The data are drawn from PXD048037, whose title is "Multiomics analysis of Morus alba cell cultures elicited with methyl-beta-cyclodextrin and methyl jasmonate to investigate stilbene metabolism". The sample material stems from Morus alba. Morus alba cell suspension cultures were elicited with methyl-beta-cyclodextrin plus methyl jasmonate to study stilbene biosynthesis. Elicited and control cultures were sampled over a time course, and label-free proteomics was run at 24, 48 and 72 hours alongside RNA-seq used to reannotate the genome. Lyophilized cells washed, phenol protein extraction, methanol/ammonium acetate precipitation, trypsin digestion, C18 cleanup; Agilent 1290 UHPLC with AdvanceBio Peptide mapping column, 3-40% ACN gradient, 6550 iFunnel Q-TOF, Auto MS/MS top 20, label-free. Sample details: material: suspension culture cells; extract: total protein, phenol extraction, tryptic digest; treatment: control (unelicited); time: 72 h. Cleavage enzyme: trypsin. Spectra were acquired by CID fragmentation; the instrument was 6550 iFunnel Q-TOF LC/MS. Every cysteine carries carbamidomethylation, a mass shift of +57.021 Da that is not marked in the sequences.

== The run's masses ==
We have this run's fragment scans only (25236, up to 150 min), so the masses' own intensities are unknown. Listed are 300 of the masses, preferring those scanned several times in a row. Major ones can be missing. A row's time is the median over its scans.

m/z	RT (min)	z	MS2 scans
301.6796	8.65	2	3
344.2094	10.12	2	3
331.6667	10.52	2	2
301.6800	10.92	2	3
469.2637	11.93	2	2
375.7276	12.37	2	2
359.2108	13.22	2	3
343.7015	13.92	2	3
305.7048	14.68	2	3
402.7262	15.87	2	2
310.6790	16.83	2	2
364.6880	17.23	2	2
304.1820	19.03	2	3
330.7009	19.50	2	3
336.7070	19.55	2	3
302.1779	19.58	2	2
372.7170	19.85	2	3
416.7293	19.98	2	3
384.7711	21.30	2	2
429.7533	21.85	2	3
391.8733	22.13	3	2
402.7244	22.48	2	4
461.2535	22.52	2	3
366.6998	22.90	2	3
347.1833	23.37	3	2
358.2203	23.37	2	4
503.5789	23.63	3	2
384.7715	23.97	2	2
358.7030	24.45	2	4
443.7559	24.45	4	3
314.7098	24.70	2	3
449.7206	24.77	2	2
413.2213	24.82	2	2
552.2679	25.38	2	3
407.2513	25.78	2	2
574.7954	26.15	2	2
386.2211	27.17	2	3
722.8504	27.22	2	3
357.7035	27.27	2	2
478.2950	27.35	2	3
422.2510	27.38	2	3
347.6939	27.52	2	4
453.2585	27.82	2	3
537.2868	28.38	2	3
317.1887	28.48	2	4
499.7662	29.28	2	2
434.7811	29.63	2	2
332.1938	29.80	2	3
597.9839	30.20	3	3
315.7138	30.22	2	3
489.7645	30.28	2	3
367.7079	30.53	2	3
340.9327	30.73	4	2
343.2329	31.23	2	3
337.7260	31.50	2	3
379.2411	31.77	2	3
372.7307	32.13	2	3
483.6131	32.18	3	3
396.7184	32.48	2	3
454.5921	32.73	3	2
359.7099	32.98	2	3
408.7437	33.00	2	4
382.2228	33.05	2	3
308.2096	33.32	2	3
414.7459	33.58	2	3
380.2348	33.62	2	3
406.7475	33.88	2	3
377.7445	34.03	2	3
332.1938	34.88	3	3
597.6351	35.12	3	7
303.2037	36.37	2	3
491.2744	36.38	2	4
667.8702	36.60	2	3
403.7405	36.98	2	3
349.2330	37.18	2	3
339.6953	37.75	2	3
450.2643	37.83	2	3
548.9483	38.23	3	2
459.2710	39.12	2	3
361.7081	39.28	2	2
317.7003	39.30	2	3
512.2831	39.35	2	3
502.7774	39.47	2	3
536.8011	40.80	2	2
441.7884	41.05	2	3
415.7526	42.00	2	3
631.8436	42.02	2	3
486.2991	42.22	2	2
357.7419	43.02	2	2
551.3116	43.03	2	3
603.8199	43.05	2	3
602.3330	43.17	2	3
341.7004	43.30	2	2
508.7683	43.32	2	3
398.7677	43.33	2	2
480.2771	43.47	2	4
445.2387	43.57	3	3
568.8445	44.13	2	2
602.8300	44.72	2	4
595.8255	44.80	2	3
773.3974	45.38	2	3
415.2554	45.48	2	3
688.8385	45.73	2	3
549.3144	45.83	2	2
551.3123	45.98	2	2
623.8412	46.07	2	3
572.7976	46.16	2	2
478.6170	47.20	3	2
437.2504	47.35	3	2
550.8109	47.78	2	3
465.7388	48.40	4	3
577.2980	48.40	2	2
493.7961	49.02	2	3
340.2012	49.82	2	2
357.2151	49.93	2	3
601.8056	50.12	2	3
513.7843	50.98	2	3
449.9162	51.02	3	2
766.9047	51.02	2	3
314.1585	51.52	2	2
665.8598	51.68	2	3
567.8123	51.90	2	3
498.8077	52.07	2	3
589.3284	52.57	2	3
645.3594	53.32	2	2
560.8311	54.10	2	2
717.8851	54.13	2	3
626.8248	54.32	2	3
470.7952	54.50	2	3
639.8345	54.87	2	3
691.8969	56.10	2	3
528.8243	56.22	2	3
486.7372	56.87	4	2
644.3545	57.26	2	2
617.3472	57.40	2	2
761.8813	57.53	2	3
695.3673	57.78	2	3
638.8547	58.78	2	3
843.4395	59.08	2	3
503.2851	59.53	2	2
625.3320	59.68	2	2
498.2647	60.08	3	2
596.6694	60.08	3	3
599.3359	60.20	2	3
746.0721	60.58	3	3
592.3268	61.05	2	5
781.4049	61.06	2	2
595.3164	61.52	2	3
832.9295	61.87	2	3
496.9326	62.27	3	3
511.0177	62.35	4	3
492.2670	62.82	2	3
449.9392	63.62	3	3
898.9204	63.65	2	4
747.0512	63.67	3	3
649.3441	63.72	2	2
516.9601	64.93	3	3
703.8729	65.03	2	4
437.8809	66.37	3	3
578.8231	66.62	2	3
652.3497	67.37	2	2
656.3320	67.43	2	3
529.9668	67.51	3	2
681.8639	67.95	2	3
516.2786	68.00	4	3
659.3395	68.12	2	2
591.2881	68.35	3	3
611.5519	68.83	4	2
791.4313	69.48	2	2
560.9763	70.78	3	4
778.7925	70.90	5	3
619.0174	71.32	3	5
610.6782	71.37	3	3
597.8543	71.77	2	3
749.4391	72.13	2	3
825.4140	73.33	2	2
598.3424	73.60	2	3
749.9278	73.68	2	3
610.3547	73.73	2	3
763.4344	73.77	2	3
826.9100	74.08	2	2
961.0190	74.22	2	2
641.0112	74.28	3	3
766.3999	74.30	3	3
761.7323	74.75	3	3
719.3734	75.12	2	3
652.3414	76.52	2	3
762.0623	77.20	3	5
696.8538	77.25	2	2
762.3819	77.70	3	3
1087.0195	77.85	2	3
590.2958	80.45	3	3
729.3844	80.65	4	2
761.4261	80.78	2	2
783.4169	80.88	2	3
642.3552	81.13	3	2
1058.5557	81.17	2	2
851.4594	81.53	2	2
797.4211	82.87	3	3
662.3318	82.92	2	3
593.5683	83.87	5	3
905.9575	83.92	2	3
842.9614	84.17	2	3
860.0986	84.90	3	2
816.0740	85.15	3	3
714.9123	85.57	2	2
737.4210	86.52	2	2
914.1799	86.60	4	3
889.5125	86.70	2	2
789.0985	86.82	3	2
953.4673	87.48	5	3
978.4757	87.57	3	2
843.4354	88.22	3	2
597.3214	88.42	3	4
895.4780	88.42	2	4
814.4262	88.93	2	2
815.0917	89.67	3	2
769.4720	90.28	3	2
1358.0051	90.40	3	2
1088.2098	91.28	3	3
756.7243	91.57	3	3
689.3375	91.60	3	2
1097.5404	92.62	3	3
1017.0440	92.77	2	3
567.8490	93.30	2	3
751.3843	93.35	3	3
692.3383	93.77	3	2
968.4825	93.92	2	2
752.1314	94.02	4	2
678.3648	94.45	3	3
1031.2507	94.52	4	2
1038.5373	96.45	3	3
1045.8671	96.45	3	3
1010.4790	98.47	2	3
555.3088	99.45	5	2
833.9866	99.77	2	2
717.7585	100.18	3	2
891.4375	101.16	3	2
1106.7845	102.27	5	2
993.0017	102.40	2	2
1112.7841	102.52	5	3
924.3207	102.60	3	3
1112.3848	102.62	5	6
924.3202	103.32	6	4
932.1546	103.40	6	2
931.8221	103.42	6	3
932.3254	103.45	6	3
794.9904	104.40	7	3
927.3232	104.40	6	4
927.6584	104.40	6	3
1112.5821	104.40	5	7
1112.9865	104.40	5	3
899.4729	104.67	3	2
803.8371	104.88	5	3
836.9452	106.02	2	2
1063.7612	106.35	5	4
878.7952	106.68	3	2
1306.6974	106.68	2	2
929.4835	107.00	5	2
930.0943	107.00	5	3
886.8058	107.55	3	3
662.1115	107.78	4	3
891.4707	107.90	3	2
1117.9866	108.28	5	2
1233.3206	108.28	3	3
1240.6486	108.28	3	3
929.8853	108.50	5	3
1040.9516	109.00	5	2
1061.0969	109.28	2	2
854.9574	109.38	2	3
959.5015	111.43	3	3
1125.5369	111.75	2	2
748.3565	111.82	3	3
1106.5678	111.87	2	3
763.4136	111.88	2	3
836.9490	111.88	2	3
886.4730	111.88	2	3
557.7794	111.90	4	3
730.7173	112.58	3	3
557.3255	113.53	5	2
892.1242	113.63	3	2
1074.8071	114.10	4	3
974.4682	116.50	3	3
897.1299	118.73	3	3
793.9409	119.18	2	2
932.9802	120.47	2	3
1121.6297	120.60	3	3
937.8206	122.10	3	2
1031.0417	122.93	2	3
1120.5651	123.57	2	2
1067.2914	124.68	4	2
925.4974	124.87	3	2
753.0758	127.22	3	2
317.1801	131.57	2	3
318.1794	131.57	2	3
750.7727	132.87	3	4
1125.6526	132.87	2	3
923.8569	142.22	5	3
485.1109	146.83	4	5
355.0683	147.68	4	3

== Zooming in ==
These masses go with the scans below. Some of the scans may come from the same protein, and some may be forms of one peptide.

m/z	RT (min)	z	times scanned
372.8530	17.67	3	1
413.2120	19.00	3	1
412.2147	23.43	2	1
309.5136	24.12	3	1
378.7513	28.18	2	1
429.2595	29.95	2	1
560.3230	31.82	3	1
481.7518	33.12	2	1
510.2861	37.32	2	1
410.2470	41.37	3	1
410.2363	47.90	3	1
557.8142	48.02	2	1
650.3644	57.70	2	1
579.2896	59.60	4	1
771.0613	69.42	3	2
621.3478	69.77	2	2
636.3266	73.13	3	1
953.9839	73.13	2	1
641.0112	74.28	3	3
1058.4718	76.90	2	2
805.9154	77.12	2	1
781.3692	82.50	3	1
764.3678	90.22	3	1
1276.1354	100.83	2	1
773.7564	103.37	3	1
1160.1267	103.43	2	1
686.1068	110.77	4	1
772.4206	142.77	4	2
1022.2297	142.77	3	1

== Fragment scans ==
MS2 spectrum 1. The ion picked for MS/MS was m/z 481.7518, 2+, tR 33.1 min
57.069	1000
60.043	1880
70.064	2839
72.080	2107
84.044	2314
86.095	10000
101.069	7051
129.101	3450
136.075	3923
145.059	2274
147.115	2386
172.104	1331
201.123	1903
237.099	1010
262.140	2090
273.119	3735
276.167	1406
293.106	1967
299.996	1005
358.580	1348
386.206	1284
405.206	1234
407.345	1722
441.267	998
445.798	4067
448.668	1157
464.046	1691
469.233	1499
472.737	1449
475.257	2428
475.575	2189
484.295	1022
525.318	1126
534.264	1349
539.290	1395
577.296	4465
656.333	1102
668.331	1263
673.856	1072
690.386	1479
Peak annotations:
- 147.115: y1 +K
- 577.296: y5
- 690.386: y6 +L
- 145.059: b2 +SG
- 273.119: b3 +Q
- 386.206: b4 +L
- 129.101: y1-H2O
- 60.043: a1
- 472.737: p-H2O++
- 70.064: imm. P
- 84.044: imm. Q-NH3
- 86.095: imm. L/I
Call: SGQLPADFK
Conf.: fairly high, 95%
Protein: U2 small nuclear ribonucleoprotein A (L484_004697, W9S9M5, Morus notabilis)

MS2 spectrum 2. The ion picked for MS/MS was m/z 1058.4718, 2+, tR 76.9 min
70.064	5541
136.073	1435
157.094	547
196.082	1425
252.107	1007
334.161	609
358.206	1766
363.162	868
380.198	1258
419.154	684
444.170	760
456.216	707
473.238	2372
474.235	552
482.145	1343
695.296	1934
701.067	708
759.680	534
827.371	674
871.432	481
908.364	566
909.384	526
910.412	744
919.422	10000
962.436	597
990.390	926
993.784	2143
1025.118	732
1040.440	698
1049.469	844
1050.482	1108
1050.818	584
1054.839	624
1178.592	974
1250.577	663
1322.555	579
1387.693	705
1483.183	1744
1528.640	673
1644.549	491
Peak annotations:
- 910.412: y8
- 473.238: b5
- 1528.640: b15
- 456.216: b5-NH3
- 1049.469: p-H2O++
- 70.064: imm. P
Call: ASADKDGDSM(ox)LVDNAPSEKK with a sodium ion in place of a proton (+21.982 Da); the site is not settled
Conf.: very low, 20%
Could also be: MVLEATM(ox)ICIDNSEWMR with an M+1 precursor (very low, 20%)
The fragments do not clearly separate these candidates.
Protein: 26S proteasome non-ATPase regulatory subunit 1 homolog (L484_021586, W9RXQ6, Morus notabilis), if the peptide is right

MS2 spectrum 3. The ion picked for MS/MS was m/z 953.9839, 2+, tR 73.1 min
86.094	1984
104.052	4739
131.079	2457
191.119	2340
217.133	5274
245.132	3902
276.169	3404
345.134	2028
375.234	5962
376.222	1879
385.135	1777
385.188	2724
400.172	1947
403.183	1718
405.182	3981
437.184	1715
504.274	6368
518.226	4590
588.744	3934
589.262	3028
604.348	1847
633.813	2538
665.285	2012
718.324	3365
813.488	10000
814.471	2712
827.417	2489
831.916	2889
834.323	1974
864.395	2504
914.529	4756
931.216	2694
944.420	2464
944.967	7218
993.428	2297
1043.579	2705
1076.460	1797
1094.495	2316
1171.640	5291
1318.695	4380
Peak annotations:
- 276.169: y2 +TR
- 375.234: y3 +V
- 504.274: y4 +E
- 813.488: y7 +PIV
- 914.529: y8 +T
- 1043.579: y9 +E
- 1171.640: y10 +Q
- 1318.695: y11 +F
- 831.916: y15++
- 245.132: b2 +MI
- 518.226: b5 +GTD
- 589.262: b6 +A
- 864.395: b8 +FQ
- 993.428: b9 +E
- 1094.495: b10 +T
- 385.188: b4-H2O
- 718.324: b7-H2O
- 1076.460: b10-H2O
- 217.133: a2
- 944.967: p-H2O++
- 86.094: imm. L/I
- 104.052: imm. M
Call: MIGTDAFQETPIVEVTR
Conf.: high, 99%
Protein: Acetolactate synthase (L484_001099, W9R5V6, Morus notabilis)

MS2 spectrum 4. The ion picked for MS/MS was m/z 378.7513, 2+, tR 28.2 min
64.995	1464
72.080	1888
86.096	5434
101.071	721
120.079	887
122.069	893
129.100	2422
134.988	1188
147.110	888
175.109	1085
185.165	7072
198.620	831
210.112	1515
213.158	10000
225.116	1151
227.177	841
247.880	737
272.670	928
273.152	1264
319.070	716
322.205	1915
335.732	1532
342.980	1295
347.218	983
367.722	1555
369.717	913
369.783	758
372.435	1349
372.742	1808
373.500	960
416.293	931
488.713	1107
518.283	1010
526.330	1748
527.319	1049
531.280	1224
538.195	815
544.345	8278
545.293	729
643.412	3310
Peak annotations:
- 147.110: y1 +K
- 416.293: y4 +GVI
- 544.345: y5 +Q
- 643.412: y6 +V
- 322.205: y6++
- 213.158: b2 +LV
- 527.319: y5-NH3
- 185.165: a2
- 72.080: imm. V
- 86.096: imm. L/I
- 101.071: imm. Q
Call: LVQGVIK
Conf.: low, 55%
Protein: Short-chain dehydrogenase/reductase 2 (L484_022552, W9QUP3, Morus notabilis), if the peptide is right

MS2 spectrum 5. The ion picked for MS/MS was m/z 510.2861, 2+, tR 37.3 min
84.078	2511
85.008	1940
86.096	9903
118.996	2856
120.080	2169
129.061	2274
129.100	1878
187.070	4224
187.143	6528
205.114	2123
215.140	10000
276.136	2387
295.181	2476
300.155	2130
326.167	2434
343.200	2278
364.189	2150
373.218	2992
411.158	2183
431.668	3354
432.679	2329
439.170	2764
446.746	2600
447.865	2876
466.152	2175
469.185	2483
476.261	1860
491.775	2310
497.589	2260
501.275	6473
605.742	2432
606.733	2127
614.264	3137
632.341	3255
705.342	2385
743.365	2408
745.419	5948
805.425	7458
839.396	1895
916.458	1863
Peak annotations:
- 295.181: y5++
- 805.425: y7 +ES
- 215.140: b2 +LT
- 326.167: b3-H2O
- 187.143: a2
- 501.275: p-H2O++
- 86.096: imm. L/I
Call: LTESLLESK
Conf.: medium, 75%
Protein: Microtubule-associated protein 70-2 (L484_005541, W9QPZ4, Morus notabilis), if the peptide is right

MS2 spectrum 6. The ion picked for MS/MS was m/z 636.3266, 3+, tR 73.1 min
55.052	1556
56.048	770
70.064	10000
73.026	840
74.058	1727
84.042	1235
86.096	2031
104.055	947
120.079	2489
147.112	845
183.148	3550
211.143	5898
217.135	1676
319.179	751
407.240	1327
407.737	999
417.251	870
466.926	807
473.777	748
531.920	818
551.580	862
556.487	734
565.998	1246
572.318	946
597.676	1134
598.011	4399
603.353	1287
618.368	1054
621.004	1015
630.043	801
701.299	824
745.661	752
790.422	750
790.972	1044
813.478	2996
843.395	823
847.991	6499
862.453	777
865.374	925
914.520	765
Peak annotations:
- 603.353: y5
- 813.478: y7 +PI
- 407.240: y7++
- 914.520: y8 +T
- 217.135: a2
- 70.064: imm. P
- 86.096: imm. L/I
- 104.055: imm. M
- 120.079: imm. F
Call: MIGTDAFQETPIVEVTR
Conf.: low, 60%
Protein: Acetolactate synthase (L484_001099, W9R5V6, Morus notabilis), if the peptide is right

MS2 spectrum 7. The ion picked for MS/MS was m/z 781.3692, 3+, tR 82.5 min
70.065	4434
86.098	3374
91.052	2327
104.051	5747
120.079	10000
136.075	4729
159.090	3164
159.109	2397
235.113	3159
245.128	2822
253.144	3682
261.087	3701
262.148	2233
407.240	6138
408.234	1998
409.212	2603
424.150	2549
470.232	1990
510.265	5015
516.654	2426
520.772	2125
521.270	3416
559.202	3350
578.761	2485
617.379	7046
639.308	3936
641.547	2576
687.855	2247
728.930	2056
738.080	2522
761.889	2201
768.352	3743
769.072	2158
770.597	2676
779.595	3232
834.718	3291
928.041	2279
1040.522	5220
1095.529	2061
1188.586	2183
Peak annotations:
- 262.148: y2 +SR
- 409.212: y3 +F
- 510.265: y4 +T
- 639.308: y5 +E
- 768.352: y6 +E
- 407.240: b4
- 617.379: b6 +PI
- 1040.522: b9 +YME
- 520.772: b9++
- 245.128: y2-NH3
- 70.065: imm. P
- 86.098: imm. L/I
- 104.051: imm. M
- 120.079: imm. F
- 136.075: imm. Y
Call: HGVLPIYMEFSNDAEETFSR
Conf.: fairly high, 90%
Protein: Pyruvate kinase (L484_023313, W9RWF7, Morus notabilis)

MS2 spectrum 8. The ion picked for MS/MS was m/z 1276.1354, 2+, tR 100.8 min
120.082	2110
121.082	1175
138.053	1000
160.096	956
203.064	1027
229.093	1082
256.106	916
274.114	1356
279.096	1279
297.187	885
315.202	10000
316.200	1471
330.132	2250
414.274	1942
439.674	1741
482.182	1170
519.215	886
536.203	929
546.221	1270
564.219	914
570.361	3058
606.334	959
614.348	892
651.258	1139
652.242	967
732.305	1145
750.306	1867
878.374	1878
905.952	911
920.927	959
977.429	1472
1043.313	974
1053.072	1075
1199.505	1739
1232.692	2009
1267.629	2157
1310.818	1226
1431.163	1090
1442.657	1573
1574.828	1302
Peak annotations:
- 315.202: y3 +PAK
- 414.274: y4 +V
- 570.361: y6 +GV
- 1232.692: y12
- 1574.828: y15 +NDI
- 274.114: b2 +WS
- 750.306: b6
- 878.374: b7 +Q
- 977.429: b8 +V
- 256.106: b2-H2O
- 732.305: b6-H2O
- 1267.629: p-NH3++
- 279.096: internal DY
- 330.132: internal DDV
- 120.082: imm. F
Call: WSFDDVQVNDISLADYIGVVPAK
Conf.: fairly high, 90%
Protein: 40S ribosomal protein S5 (L484_012437, W9RQK6, Morus notabilis)

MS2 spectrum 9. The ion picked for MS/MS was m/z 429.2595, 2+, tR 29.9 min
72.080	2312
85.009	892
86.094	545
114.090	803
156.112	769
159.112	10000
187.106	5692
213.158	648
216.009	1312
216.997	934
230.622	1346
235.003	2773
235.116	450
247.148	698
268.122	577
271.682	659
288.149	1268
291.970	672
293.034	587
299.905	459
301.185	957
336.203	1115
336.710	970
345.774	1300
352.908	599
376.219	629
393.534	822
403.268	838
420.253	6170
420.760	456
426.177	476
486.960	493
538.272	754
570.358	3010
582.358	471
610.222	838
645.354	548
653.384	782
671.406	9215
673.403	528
Peak annotations:
- 301.185: y3 +GPK
- 570.358: y6 +GVL
- 671.406: y7 +T
- 336.203: y7++
- 187.106: b2 +SV
- 159.112: a2
- 420.253: p-H2O++
- 213.158: internal VL
- 72.080: imm. V
- 86.094: imm. L/I
Call: SVTGVLGPK
Conf.: fairly high, 85%
Protein: Histone (L484_023985, W9R0R0, Morus notabilis)

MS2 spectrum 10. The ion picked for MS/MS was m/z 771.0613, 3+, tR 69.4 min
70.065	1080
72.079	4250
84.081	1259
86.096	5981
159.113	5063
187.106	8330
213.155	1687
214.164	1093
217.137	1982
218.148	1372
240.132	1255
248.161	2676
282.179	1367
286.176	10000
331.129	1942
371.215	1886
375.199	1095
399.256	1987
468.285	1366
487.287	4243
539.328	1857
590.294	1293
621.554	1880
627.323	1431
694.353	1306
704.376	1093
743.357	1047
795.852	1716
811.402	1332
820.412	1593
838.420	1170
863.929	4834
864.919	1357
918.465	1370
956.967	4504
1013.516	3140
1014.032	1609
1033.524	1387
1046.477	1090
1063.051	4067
Peak annotations:
- 248.161: y2 +TK
- 487.287: y5 +PAA
- 1033.524: y11
- 820.412: y16++
- 863.929: y17++ +S
- 956.967: y18++ +W
- 1013.516: y19++ +L
- 1063.051: y20++ +V
- 187.106: b2 +SV
- 286.176: b3 +V
- 399.256: b4 +L
- 811.402: y16-H2O++
- 159.113: a2
- 240.132: internal PAA
- 70.065: imm. P
- 72.079: imm. V
- 84.081: imm. K-NH3
- 86.096: imm. L/I
Call: SVVLWSIQDHISATATDPAATK
Conf.: fairly high, 90%
Protein: WD-40 repeat-containing protein MSI4 (L484_027277, W9QS57, Morus notabilis)

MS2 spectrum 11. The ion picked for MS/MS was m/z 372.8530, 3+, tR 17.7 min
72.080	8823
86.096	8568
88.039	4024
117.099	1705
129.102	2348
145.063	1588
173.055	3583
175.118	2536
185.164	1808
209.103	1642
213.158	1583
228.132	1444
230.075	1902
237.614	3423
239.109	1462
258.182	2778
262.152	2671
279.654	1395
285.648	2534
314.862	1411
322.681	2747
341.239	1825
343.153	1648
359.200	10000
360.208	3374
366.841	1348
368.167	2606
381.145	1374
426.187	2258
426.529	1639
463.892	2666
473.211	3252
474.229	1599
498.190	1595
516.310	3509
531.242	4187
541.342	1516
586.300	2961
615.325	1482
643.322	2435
Peak annotations:
- 175.118: y1 +R
- 262.152: y2 +S
- 359.200: y3 +P
- 474.229: y4 +D
- 237.614: y4++
- 531.242: y5 +G
- 209.103: b2 +AH
- 473.211: b4 +TY
- 586.300: b5 +L
- 643.322: b6 +G
- 615.325: a6
- 86.096: imm. L/I
- 88.039: imm. D
Call: AHTYLGDPSR
Conf.: high, 99%
Protein: Acetolactate synthase (L484_001099, W9R5V6, Morus notabilis)

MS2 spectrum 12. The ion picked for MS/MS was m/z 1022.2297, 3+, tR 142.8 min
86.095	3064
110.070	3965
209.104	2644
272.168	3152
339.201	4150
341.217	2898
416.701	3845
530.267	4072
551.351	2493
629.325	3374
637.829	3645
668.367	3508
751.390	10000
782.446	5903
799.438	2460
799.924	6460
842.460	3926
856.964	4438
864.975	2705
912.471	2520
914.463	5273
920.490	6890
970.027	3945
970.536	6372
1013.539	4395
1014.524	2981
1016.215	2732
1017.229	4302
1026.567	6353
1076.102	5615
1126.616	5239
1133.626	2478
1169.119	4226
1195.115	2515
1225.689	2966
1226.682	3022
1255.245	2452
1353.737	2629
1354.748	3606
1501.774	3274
Peak annotations:
- 272.168: y2 +PR
- 530.267: y5 +NSG
- 629.325: y6 +V
- 799.438: y8 +AV
- 914.463: y9 +D
- 1013.539: y10 +V
- 1126.616: y11 +I
- 1225.689: y12 +V
- 1353.737: y13 +Q
- 782.446: y15++ +PI
- 209.104: b2 +HA
- 637.829: b11++
- 1501.774: b13 +LN
- 751.390: b13++
- 799.924: b14++ +P
- 920.490: b16++ +IQ
- 970.027: b17++ +V
- 1026.567: b18++ +I
- 1076.102: b19++ +V
- 1133.626: b20++ +D
- 1169.119: b21++ +A
- 668.367: y13-H2O++
- 1354.748: y25-NH3++
- 1016.215: p-H2O+++
- 339.201: internal PIQ
- 341.217: internal IQV
- 551.351: internal PIQVI
- 86.095: imm. L/I
- 110.070: imm. H
- 970.536: b17++ M+1
- 1226.682: y12 M+1
Call: HAMEIIHLLTDLNPIQVIVDAVVNSGPR
Conf.: high, 99%
Protein: 40S ribosomal protein S5 (L484_012437, W9RQK6, Morus notabilis)

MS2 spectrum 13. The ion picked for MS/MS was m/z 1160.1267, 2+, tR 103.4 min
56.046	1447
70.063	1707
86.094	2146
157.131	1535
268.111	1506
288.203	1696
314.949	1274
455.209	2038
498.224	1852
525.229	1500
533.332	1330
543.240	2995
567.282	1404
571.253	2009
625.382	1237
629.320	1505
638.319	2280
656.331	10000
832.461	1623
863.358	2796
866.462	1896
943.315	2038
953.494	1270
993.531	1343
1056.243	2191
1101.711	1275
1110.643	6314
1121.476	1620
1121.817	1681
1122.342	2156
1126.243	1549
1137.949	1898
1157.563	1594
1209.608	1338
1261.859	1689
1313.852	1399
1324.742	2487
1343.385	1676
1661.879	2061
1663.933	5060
Peak annotations:
- 288.203: y2 +IR
- 1110.643: y9
- 1324.742: y11 +DV
- 1663.933: y14 +PIE
- 832.461: y14++
- 543.240: b6
- 656.331: b7 +L
- 866.462: b9 +PI
- 1209.608: b12 +EDV
- 525.229: b6-H2O
- 638.319: b7-H2O
- 70.063: imm. P
- 86.094: imm. L/I
Call: GDLGAELPIEDVPLLQEEIIR
Conf.: fairly high, 90%
Protein: Pyruvate kinase (L484_023313, W9RWF7, Morus notabilis)

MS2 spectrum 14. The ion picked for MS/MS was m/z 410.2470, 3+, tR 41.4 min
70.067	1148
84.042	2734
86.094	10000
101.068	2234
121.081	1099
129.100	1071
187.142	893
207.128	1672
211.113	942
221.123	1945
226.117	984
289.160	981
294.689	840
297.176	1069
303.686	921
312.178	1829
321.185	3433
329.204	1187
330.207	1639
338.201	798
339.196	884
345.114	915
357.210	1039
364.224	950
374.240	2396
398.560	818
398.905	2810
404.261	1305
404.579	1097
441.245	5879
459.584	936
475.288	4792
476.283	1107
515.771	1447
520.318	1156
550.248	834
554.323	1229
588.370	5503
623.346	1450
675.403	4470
Peak annotations:
- 374.240: y3 +LNK
- 475.288: y4 +T
- 588.370: y5 +L
- 294.689: y5++
- 675.403: y6 +S
- 338.201: y6++
- 441.245: b4
- 221.123: b4++
- 554.323: b5 +L
- 321.185: b6++ +S
- 357.210: y3-NH3
- 329.204: y6-H2O++
- 623.346: b6-H2O
- 312.178: b6-H2O++
- 476.283: b9-NH3++
- 226.117: internal PQ
- 70.067: imm. P
- 86.094: imm. L/I
Call: KSPQLSLTLNK
Conf.: high, 99%
Protein: Protein EXORDIUM (L484_012731, W9R7W8, Morus notabilis)

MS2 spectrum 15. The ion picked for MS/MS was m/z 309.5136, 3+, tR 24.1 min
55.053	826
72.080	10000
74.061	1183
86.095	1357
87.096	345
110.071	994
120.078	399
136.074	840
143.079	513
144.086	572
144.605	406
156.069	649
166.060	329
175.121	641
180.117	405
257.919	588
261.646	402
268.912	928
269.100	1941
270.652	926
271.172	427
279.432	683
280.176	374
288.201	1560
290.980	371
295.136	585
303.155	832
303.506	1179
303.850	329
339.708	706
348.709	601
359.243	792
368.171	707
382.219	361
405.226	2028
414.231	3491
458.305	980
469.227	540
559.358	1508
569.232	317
Peak annotations:
- 175.121: y1 +R
- 288.201: y2 +L
- 144.605: y2++
- 359.243: y3 +A
- 458.305: y4 +V
- 559.358: y5 +T
- 280.176: y5++
- 348.709: y6++ +H
- 414.231: y7++ +M
- 368.171: b3 +VMH
- 469.227: b4 +T
- 271.172: y2-NH3
- 339.708: y6-H2O++
- 405.226: y7-H2O++
- 303.506: p-H2O+++
- 72.080: imm. V
- 74.061: imm. T
- 86.095: imm. L/I
- 110.071: imm. H
Call: VMHTVALR
Conf.: high, 99%
Protein: Pyruvate kinase (L484_023313, W9RWF7, Morus notabilis)

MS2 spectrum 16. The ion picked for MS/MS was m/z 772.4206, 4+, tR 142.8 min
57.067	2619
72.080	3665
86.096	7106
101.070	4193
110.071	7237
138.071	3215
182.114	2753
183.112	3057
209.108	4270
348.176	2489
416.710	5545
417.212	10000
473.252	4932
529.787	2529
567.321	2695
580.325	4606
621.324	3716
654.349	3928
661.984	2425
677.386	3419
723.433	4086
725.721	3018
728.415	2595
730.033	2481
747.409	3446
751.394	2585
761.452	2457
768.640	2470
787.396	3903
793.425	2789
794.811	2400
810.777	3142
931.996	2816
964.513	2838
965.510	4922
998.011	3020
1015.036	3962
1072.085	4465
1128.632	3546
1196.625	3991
Peak annotations: -
Call: not identified

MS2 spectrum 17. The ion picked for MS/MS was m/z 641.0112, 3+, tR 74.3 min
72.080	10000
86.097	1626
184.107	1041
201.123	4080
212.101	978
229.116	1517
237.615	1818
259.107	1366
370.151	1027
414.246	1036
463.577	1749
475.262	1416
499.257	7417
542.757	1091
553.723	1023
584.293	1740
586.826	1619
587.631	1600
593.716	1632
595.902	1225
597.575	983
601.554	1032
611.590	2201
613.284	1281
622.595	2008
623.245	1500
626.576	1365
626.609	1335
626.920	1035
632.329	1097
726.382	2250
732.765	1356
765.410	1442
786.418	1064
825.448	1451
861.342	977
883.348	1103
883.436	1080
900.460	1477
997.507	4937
Peak annotations:
- 786.418: y6
- 900.460: y7 +N
- 997.507: y8 +P
- 499.257: y8++
- 229.116: b2 +DI
- 613.284: b5 +QQQ
- 726.382: b6 +L
- 825.448: b7 +V
- 883.436: y7-NH3
- 201.123: a2
- 184.107: internal PN-CO
- 212.101: internal PN
- 72.080: imm. V
- 86.097: imm. L/I
Call: DIQQQLVVPNWDQPLK
Conf.: fairly high, 90%
Protein: Acetolactate synthase (L484_001099, W9R5V6, Morus notabilis)

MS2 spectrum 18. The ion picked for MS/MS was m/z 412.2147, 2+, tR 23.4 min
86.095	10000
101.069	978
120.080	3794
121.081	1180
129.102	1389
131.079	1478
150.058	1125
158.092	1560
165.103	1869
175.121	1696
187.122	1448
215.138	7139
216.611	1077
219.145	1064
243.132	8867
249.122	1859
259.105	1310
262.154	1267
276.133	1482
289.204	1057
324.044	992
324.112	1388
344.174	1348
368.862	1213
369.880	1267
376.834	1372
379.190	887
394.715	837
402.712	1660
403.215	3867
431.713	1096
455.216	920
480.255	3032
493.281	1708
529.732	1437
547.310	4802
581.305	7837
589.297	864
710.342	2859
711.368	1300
Peak annotations:
- 175.121: y1 +R
- 262.154: y2 +S
- 480.255: y4 +FA
- 581.305: y5 +T
- 710.342: y6 +E
- 243.132: b2 +LE
- 158.092: y1-NH3
- 215.138: a2
- 403.215: p-H2O++
- 249.122: internal TF
- 86.095: imm. L/I
- 120.080: imm. F
Call: LETFASR
Conf.: fairly high, 90%
Protein: Acetolactate synthase (L484_001099, W9R5V6, Morus notabilis)

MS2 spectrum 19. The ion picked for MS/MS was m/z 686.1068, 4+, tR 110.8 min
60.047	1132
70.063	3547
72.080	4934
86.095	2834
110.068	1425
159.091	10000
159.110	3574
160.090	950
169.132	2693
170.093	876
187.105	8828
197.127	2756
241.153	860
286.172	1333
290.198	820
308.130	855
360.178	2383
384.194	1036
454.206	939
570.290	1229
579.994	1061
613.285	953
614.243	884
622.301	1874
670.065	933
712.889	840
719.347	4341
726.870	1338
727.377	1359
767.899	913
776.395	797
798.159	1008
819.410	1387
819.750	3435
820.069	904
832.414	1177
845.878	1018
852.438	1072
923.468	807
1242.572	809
Peak annotations:
- 622.301: y5
- 719.347: y6 +P
- 360.178: y6++
- 819.410: y20+++
- 852.438: y21+++ +V
- 187.105: b2 +SV
- 286.172: b3 +V
- 159.110: a2
- 169.132: internal VP-CO
- 197.127: internal VP
- 70.063: imm. P
- 72.080: imm. V
- 86.095: imm. L/I
- 159.091: imm. W
- 819.750: y20+++ M+1
Call: SVVPVLYDWLSNHNLVWPSLSCR
Conf.: low, 60%
Protein: WD-40 repeat-containing protein MSI4 (L484_027277, W9QS57, Morus notabilis), if the peptide is right

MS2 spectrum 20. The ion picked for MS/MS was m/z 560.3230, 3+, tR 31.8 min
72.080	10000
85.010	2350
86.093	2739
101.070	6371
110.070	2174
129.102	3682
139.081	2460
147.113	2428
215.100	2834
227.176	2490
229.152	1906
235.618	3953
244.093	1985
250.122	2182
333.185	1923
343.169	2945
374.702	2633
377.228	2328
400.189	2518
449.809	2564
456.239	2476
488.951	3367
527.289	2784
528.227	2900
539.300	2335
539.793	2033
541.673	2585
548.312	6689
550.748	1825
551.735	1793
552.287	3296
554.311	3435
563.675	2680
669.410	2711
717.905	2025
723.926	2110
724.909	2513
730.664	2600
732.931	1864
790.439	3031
Peak annotations:
- 147.113: y1 +K
- 377.228: y7++
- 548.312: y11++
- 732.931: y14++ +QLK
- 488.951: y14+++
- 790.439: y15++ +D
- 215.100: b2 +VD
- 456.239: b4 +QL
- 129.102: y1-H2O
- 229.152: y2-NH3
- 539.300: y11-H2O++
- 539.793: y11-NH3++
- 723.926: y14-H2O++
- 552.287: b11-NH3++
- 554.311: p-H2O+++
- 244.093: internal DQ
- 72.080: imm. V
- 86.093: imm. L/I
- 101.070: imm. Q
- 110.070: imm. H
Call: VDQLKPGTSGHTLVVK
Conf.: fairly high, 90%
Protein: Single-stranded DNA binding protein Ssb-like OB fold domain-containing protein (L484_012156, W9R7A6, Morus notabilis)

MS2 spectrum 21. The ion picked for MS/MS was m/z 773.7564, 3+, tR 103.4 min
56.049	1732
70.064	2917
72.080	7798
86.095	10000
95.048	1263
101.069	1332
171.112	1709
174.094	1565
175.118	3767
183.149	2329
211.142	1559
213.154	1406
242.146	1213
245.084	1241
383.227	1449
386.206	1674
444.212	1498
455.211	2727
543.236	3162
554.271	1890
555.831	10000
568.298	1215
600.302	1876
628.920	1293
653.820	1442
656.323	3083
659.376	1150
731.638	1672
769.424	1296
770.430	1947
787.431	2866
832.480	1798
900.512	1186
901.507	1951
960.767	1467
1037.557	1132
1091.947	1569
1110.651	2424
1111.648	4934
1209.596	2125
The same neutral mass as scan 13, in a different charge state and at about the same time. Recurring here: that scan's b6, b7, b12 and y9.
Peak annotations:
- 175.118: y1 +R
- 659.376: y5
- 787.431: y6 +Q
- 900.512: y7 +L
- 1110.651: y9 +PL
- 555.831: y9++
- 543.236: b6
- 656.323: b7 +L
- 1209.596: b12
- 769.424: y6-H2O
- 171.112: internal LG
- 183.149: internal LP-CO
- 211.142: internal LP
- 455.211: internal PIED
- 70.064: imm. P
- 72.080: imm. V
- 86.095: imm. L/I
Call: GDLGAELPIEDVPLLQEEIIR
Conf.: fairly high, 90%
Protein: Pyruvate kinase (L484_023313, W9RWF7, Morus notabilis)

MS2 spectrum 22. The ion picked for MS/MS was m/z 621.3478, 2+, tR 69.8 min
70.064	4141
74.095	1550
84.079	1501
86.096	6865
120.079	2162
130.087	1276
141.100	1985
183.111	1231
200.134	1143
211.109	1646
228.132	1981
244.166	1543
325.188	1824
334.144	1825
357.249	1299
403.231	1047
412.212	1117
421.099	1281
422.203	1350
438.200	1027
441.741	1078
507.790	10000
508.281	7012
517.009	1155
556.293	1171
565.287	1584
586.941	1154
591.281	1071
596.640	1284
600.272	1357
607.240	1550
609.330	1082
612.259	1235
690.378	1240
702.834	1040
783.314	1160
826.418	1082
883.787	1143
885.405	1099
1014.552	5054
Peak annotations:
- 244.166: y2 +PK
- 357.249: y3 +L
- 690.378: y6 +GEF
- 1014.552: y9 +PNI
- 507.790: y9++
- 228.132: b2 +IN
- 325.188: b3 +P
- 609.330: b6 +NIG
- 130.087: y1-NH3
- 556.293: y10-NH3++
- 211.109: b2-NH3
- 422.203: b4-NH3
- 70.064: imm. P
- 86.096: imm. L/I
- 120.079: imm. F
Call: INPNIGEFLPK
Conf.: high, 99%
Protein: U2 small nuclear ribonucleoprotein A (L484_004697, W9S9M5, Morus notabilis)

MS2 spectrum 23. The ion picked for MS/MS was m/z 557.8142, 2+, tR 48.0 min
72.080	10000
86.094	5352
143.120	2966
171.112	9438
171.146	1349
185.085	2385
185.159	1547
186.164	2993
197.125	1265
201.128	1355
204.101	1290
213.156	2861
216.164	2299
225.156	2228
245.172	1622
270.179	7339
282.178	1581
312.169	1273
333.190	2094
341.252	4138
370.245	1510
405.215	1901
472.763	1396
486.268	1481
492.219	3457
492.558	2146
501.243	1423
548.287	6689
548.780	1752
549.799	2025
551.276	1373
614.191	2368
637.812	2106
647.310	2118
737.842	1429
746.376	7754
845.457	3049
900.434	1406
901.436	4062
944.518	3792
Peak annotations:
- 333.190: y2 +WK
- 647.310: y5 +ANE
- 746.376: y6 +V
- 845.457: y7 +V
- 944.518: y8 +V
- 472.763: y8++
- 171.112: b2 +VA
- 270.179: b3 +V
- 143.120: a2
- 72.080: imm. V
Call: VAVVVANEWK
Conf.: high, 99%
Protein: Microtubule-associated protein 70-2 (L484_005541, W9QPZ4, Morus notabilis)

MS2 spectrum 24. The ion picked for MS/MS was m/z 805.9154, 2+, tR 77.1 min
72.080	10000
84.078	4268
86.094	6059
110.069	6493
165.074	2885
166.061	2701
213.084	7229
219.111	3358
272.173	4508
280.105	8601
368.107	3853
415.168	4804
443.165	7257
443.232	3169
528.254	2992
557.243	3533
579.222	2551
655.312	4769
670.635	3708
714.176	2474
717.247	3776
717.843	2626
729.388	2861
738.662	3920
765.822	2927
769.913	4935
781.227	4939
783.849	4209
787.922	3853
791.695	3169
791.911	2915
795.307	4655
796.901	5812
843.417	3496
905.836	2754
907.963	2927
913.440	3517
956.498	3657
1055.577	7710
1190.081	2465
Peak annotations:
- 272.173: y2 +PR
- 843.417: y7
- 956.498: y8 +L
- 1055.577: y9 +V
- 166.061: b1 +(fo)-H
- 280.105: b2 +N
- 443.165: b3 +Y
- 655.312: b5 +LV
- 415.168: a3
- 796.901: p-H2O++
- 72.080: imm. V
- 86.094: imm. L/I
- 110.069: imm. H
Call: (fo)-HNYLVLDVEDIPR
Conf.: fairly high, 85%
Protein: Acetolactate synthase (L484_001099, W9R5V6, Morus notabilis)

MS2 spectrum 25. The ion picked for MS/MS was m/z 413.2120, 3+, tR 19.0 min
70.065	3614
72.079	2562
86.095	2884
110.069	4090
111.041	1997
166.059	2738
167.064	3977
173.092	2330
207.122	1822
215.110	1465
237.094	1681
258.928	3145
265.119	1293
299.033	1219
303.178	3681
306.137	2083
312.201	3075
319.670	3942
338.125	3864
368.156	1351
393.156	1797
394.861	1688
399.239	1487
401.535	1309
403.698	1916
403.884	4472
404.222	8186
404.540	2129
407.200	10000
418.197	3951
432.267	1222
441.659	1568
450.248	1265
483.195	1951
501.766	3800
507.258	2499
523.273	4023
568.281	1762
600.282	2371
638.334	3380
Peak annotations:
- 303.178: y3 +AGR
- 404.222: y4 +T
- 638.334: y6 +PH
- 319.670: y6++
- 166.059: b1 +(fo)-H
- 237.094: b2 +A
- 600.282: b5 +TYV
- 215.110: y2-NH3
- 523.273: y5-H2O
- 483.195: b4-H2O
- 407.200: p-H2O+++
- 173.092: internal AT
- 265.119: internal TY
- 70.065: imm. P
- 72.079: imm. V
- 110.069: imm. H
Call: (fo)-HATYVPHTAGR
Conf.: low, 50%
Protein: 40S ribosomal protein S5 (L484_012437, W9RQK6, Morus notabilis), if the peptide is right

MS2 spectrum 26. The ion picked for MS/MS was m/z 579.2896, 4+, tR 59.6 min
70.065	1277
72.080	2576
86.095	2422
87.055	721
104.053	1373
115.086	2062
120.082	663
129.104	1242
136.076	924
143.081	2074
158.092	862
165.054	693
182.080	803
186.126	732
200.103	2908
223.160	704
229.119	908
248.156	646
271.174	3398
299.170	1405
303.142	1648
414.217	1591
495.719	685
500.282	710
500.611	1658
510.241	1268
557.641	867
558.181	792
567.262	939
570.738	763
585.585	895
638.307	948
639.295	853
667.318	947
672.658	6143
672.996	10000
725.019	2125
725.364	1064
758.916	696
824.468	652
Peak annotations:
- 567.262: y4
- 638.307: y5 +A
- 639.295: y11++
- 672.658: y17+++
- 143.081: b2 +AA
- 200.103: b3 +G
- 299.170: b4 +V
- 158.092: y1-NH3
- 115.086: a2
- 271.174: a4
- 229.119: internal EV
- 70.065: imm. P
- 72.080: imm. V
- 86.095: imm. L/I
- 87.055: imm. N
- 104.053: imm. M
- 120.082: imm. F
- 136.076: imm. Y
- 672.996: y17+++ M+1
Call: AAGVPYEVHIYPGNAHAFMNR
Conf.: fairly high, 90%
Protein: Dienelactone hydrolase domain-containing protein (L484_011927, W9QI13, Morus notabilis)

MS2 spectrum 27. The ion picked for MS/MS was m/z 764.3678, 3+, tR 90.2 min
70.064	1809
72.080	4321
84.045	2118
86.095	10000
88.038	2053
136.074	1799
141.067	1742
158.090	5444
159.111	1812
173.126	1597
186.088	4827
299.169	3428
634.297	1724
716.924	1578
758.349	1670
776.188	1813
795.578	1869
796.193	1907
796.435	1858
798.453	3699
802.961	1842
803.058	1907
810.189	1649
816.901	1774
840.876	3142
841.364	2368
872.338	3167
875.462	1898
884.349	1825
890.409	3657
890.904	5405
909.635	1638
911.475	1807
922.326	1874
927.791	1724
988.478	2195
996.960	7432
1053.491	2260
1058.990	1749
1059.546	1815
Peak annotations: -
Call: unidentified

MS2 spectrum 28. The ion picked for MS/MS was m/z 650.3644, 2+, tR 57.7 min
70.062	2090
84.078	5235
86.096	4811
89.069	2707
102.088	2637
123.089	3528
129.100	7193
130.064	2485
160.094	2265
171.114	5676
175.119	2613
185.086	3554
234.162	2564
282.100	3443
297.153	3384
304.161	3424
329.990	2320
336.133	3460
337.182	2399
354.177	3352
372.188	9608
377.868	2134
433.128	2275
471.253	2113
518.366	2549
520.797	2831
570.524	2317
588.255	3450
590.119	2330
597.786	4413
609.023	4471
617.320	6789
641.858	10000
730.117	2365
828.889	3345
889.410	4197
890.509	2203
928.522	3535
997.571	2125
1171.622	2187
Peak annotations:
- 175.119: y1 +R
- 304.161: y2 +E
- 617.320: y5 +EAL
- 1171.622: y11
- 372.188: b4
- 471.253: b5 +V
- 354.177: b4-H2O
- 641.858: p-NH3++
- 86.096: imm. L/I
Call: KGADVLVEALER
Conf.: high, 99%
Protein: Acetolactate synthase (L484_001099, W9R5V6, Morus notabilis)

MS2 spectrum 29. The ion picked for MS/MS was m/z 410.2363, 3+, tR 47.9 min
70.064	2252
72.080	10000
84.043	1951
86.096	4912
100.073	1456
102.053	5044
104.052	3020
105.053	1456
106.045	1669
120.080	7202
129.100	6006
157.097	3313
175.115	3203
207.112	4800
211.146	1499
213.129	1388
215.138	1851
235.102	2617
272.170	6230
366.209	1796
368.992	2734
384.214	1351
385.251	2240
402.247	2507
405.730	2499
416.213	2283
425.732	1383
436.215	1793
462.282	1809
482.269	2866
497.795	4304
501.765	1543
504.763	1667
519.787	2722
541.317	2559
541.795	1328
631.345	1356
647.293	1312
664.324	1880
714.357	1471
Peak annotations:
- 462.282: y9++
- 497.795: y10++ +A
- 541.317: y11++ +S
- 207.112: a2
- 72.080: imm. V
- 86.096: imm. L/I
- 120.080: imm. F
Call: FSATAGLGVIHR
Conf.: low, 55%
Protein: 26S proteasome non-ATPase regulatory subunit 1 homolog (L484_021586, W9RXQ6, Morus notabilis), if the peptide is right

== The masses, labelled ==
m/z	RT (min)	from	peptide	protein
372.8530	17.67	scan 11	AHTYLGDPSR	Acetolactate synthase (W9R5V6)
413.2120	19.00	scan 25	(fo)-HATYVPHTAGR (uncertain)	40S ribosomal protein S5 (W9RQK6), if the peptide is right
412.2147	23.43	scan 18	LETFASR	Acetolactate synthase (W9R5V6)
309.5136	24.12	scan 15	VMHTVALR	Pyruvate kinase (W9RWF7)
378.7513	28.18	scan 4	LVQGVIK (uncertain)	Short-chain dehydrogenase/reductase 2 (W9QUP3), if the peptide is right
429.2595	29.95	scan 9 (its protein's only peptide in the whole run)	SVTGVLGPK	Histone (W9R0R0) (rests on one peptide)
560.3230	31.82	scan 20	VDQLKPGTSGHTLVVK	Single-stranded DNA binding protein Ssb-like OB fold domain-containing protein (W9R7A6)
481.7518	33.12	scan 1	SGQLPADFK	U2 small nuclear ribonucleoprotein A (W9S9M5)
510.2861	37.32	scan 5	LTESLLESK (uncertain)	Microtubule-associated protein 70-2 (W9QPZ4), if the peptide is right
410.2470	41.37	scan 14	KSPQLSLTLNK	Protein EXORDIUM (W9R7W8)
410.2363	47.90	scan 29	FSATAGLGVIHR (uncertain)	26S proteasome non-ATPase regulatory subunit 1 homolog (W9RXQ6), if the peptide is right
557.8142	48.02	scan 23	VAVVVANEWK	Microtubule-associated protein 70-2 (W9QPZ4)
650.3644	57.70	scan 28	KGADVLVEALER	Acetolactate synthase (W9R5V6)
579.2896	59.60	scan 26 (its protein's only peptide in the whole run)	AAGVPYEVHIYPGNAHAFMNR	Dienelactone hydrolase domain-containing protein (W9QI13) (rests on one peptide)
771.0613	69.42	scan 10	SVVLWSIQDHISATATDPAATK	WD-40 repeat-containing protein MSI4 (W9QS57)
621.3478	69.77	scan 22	INPNIGEFLPK	U2 small nuclear ribonucleoprotein A (W9S9M5)
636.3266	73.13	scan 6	MIGTDAFQETPIVEVTR (uncertain)	Acetolactate synthase (W9R5V6), if the peptide is right
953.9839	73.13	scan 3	MIGTDAFQETPIVEVTR	Acetolactate synthase (W9R5V6)
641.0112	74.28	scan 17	DIQQQLVVPNWDQPLK	Acetolactate synthase (W9R5V6)
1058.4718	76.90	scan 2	ASADKDGDSM(ox)LVDNAPSEKK with a sodium ion in place of a proton (+21.982 Da) (unlocalised) (only a guess)	26S proteasome non-ATPase regulatory subunit 1 homolog (W9RXQ6), if the peptide is right
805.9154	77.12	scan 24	(fo)-HNYLVLDVEDIPR	Acetolactate synthase (W9R5V6)
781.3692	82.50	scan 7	HGVLPIYMEFSNDAEETFSR	Pyruvate kinase (W9RWF7)
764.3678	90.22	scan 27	unknown	-
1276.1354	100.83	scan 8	WSFDDVQVNDISLADYIGVVPAK	40S ribosomal protein S5 (W9RQK6)
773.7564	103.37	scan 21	GDLGAELPIEDVPLLQEEIIR	Pyruvate kinase (W9RWF7)
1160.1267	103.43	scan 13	GDLGAELPIEDVPLLQEEIIR	Pyruvate kinase (W9RWF7)
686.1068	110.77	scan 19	SVVPVLYDWLSNHNLVWPSLSCR (uncertain)	WD-40 repeat-containing protein MSI4 (W9QS57), if the peptide is right
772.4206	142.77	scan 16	unknown	-
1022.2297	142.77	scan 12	HAMEIIHLLTDLNPIQVIVDAVVNSGPR	40S ribosomal protein S5 (W9RQK6)

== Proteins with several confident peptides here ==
- Scans 1 and 22: 2 peptides of U2 small nuclear ribonucleoprotein A (L484_004697, W9S9M5, Morus notabilis). These scans cover residues 79-89 and 235-243 of its 315 residues.
- Scans 3, 11, 17, 18, 24 and 28: 6 peptides of Acetolactate synthase (L484_001099, W9R5V6, Morus notabilis). These scans cover residues 93-104, 195-211, 216-228, 252-267, 377-383 and 580-589 of its 666 residues. Scan 6 may belong here too.
- Scans 7, 13, 15 and 21: 3 peptides of Pyruvate kinase (L484_023313, W9RWF7, Morus notabilis). These scans cover residues 343-363, 425-432 and 512-531 of its 608 residues.
- Scans 8 and 12: 2 peptides of 40S ribosomal protein S5 (L484_012437, W9RQK6, Morus notabilis). These scans cover residues 22-44 and 95-122 of its 204 residues. Scan 25 may belong here too.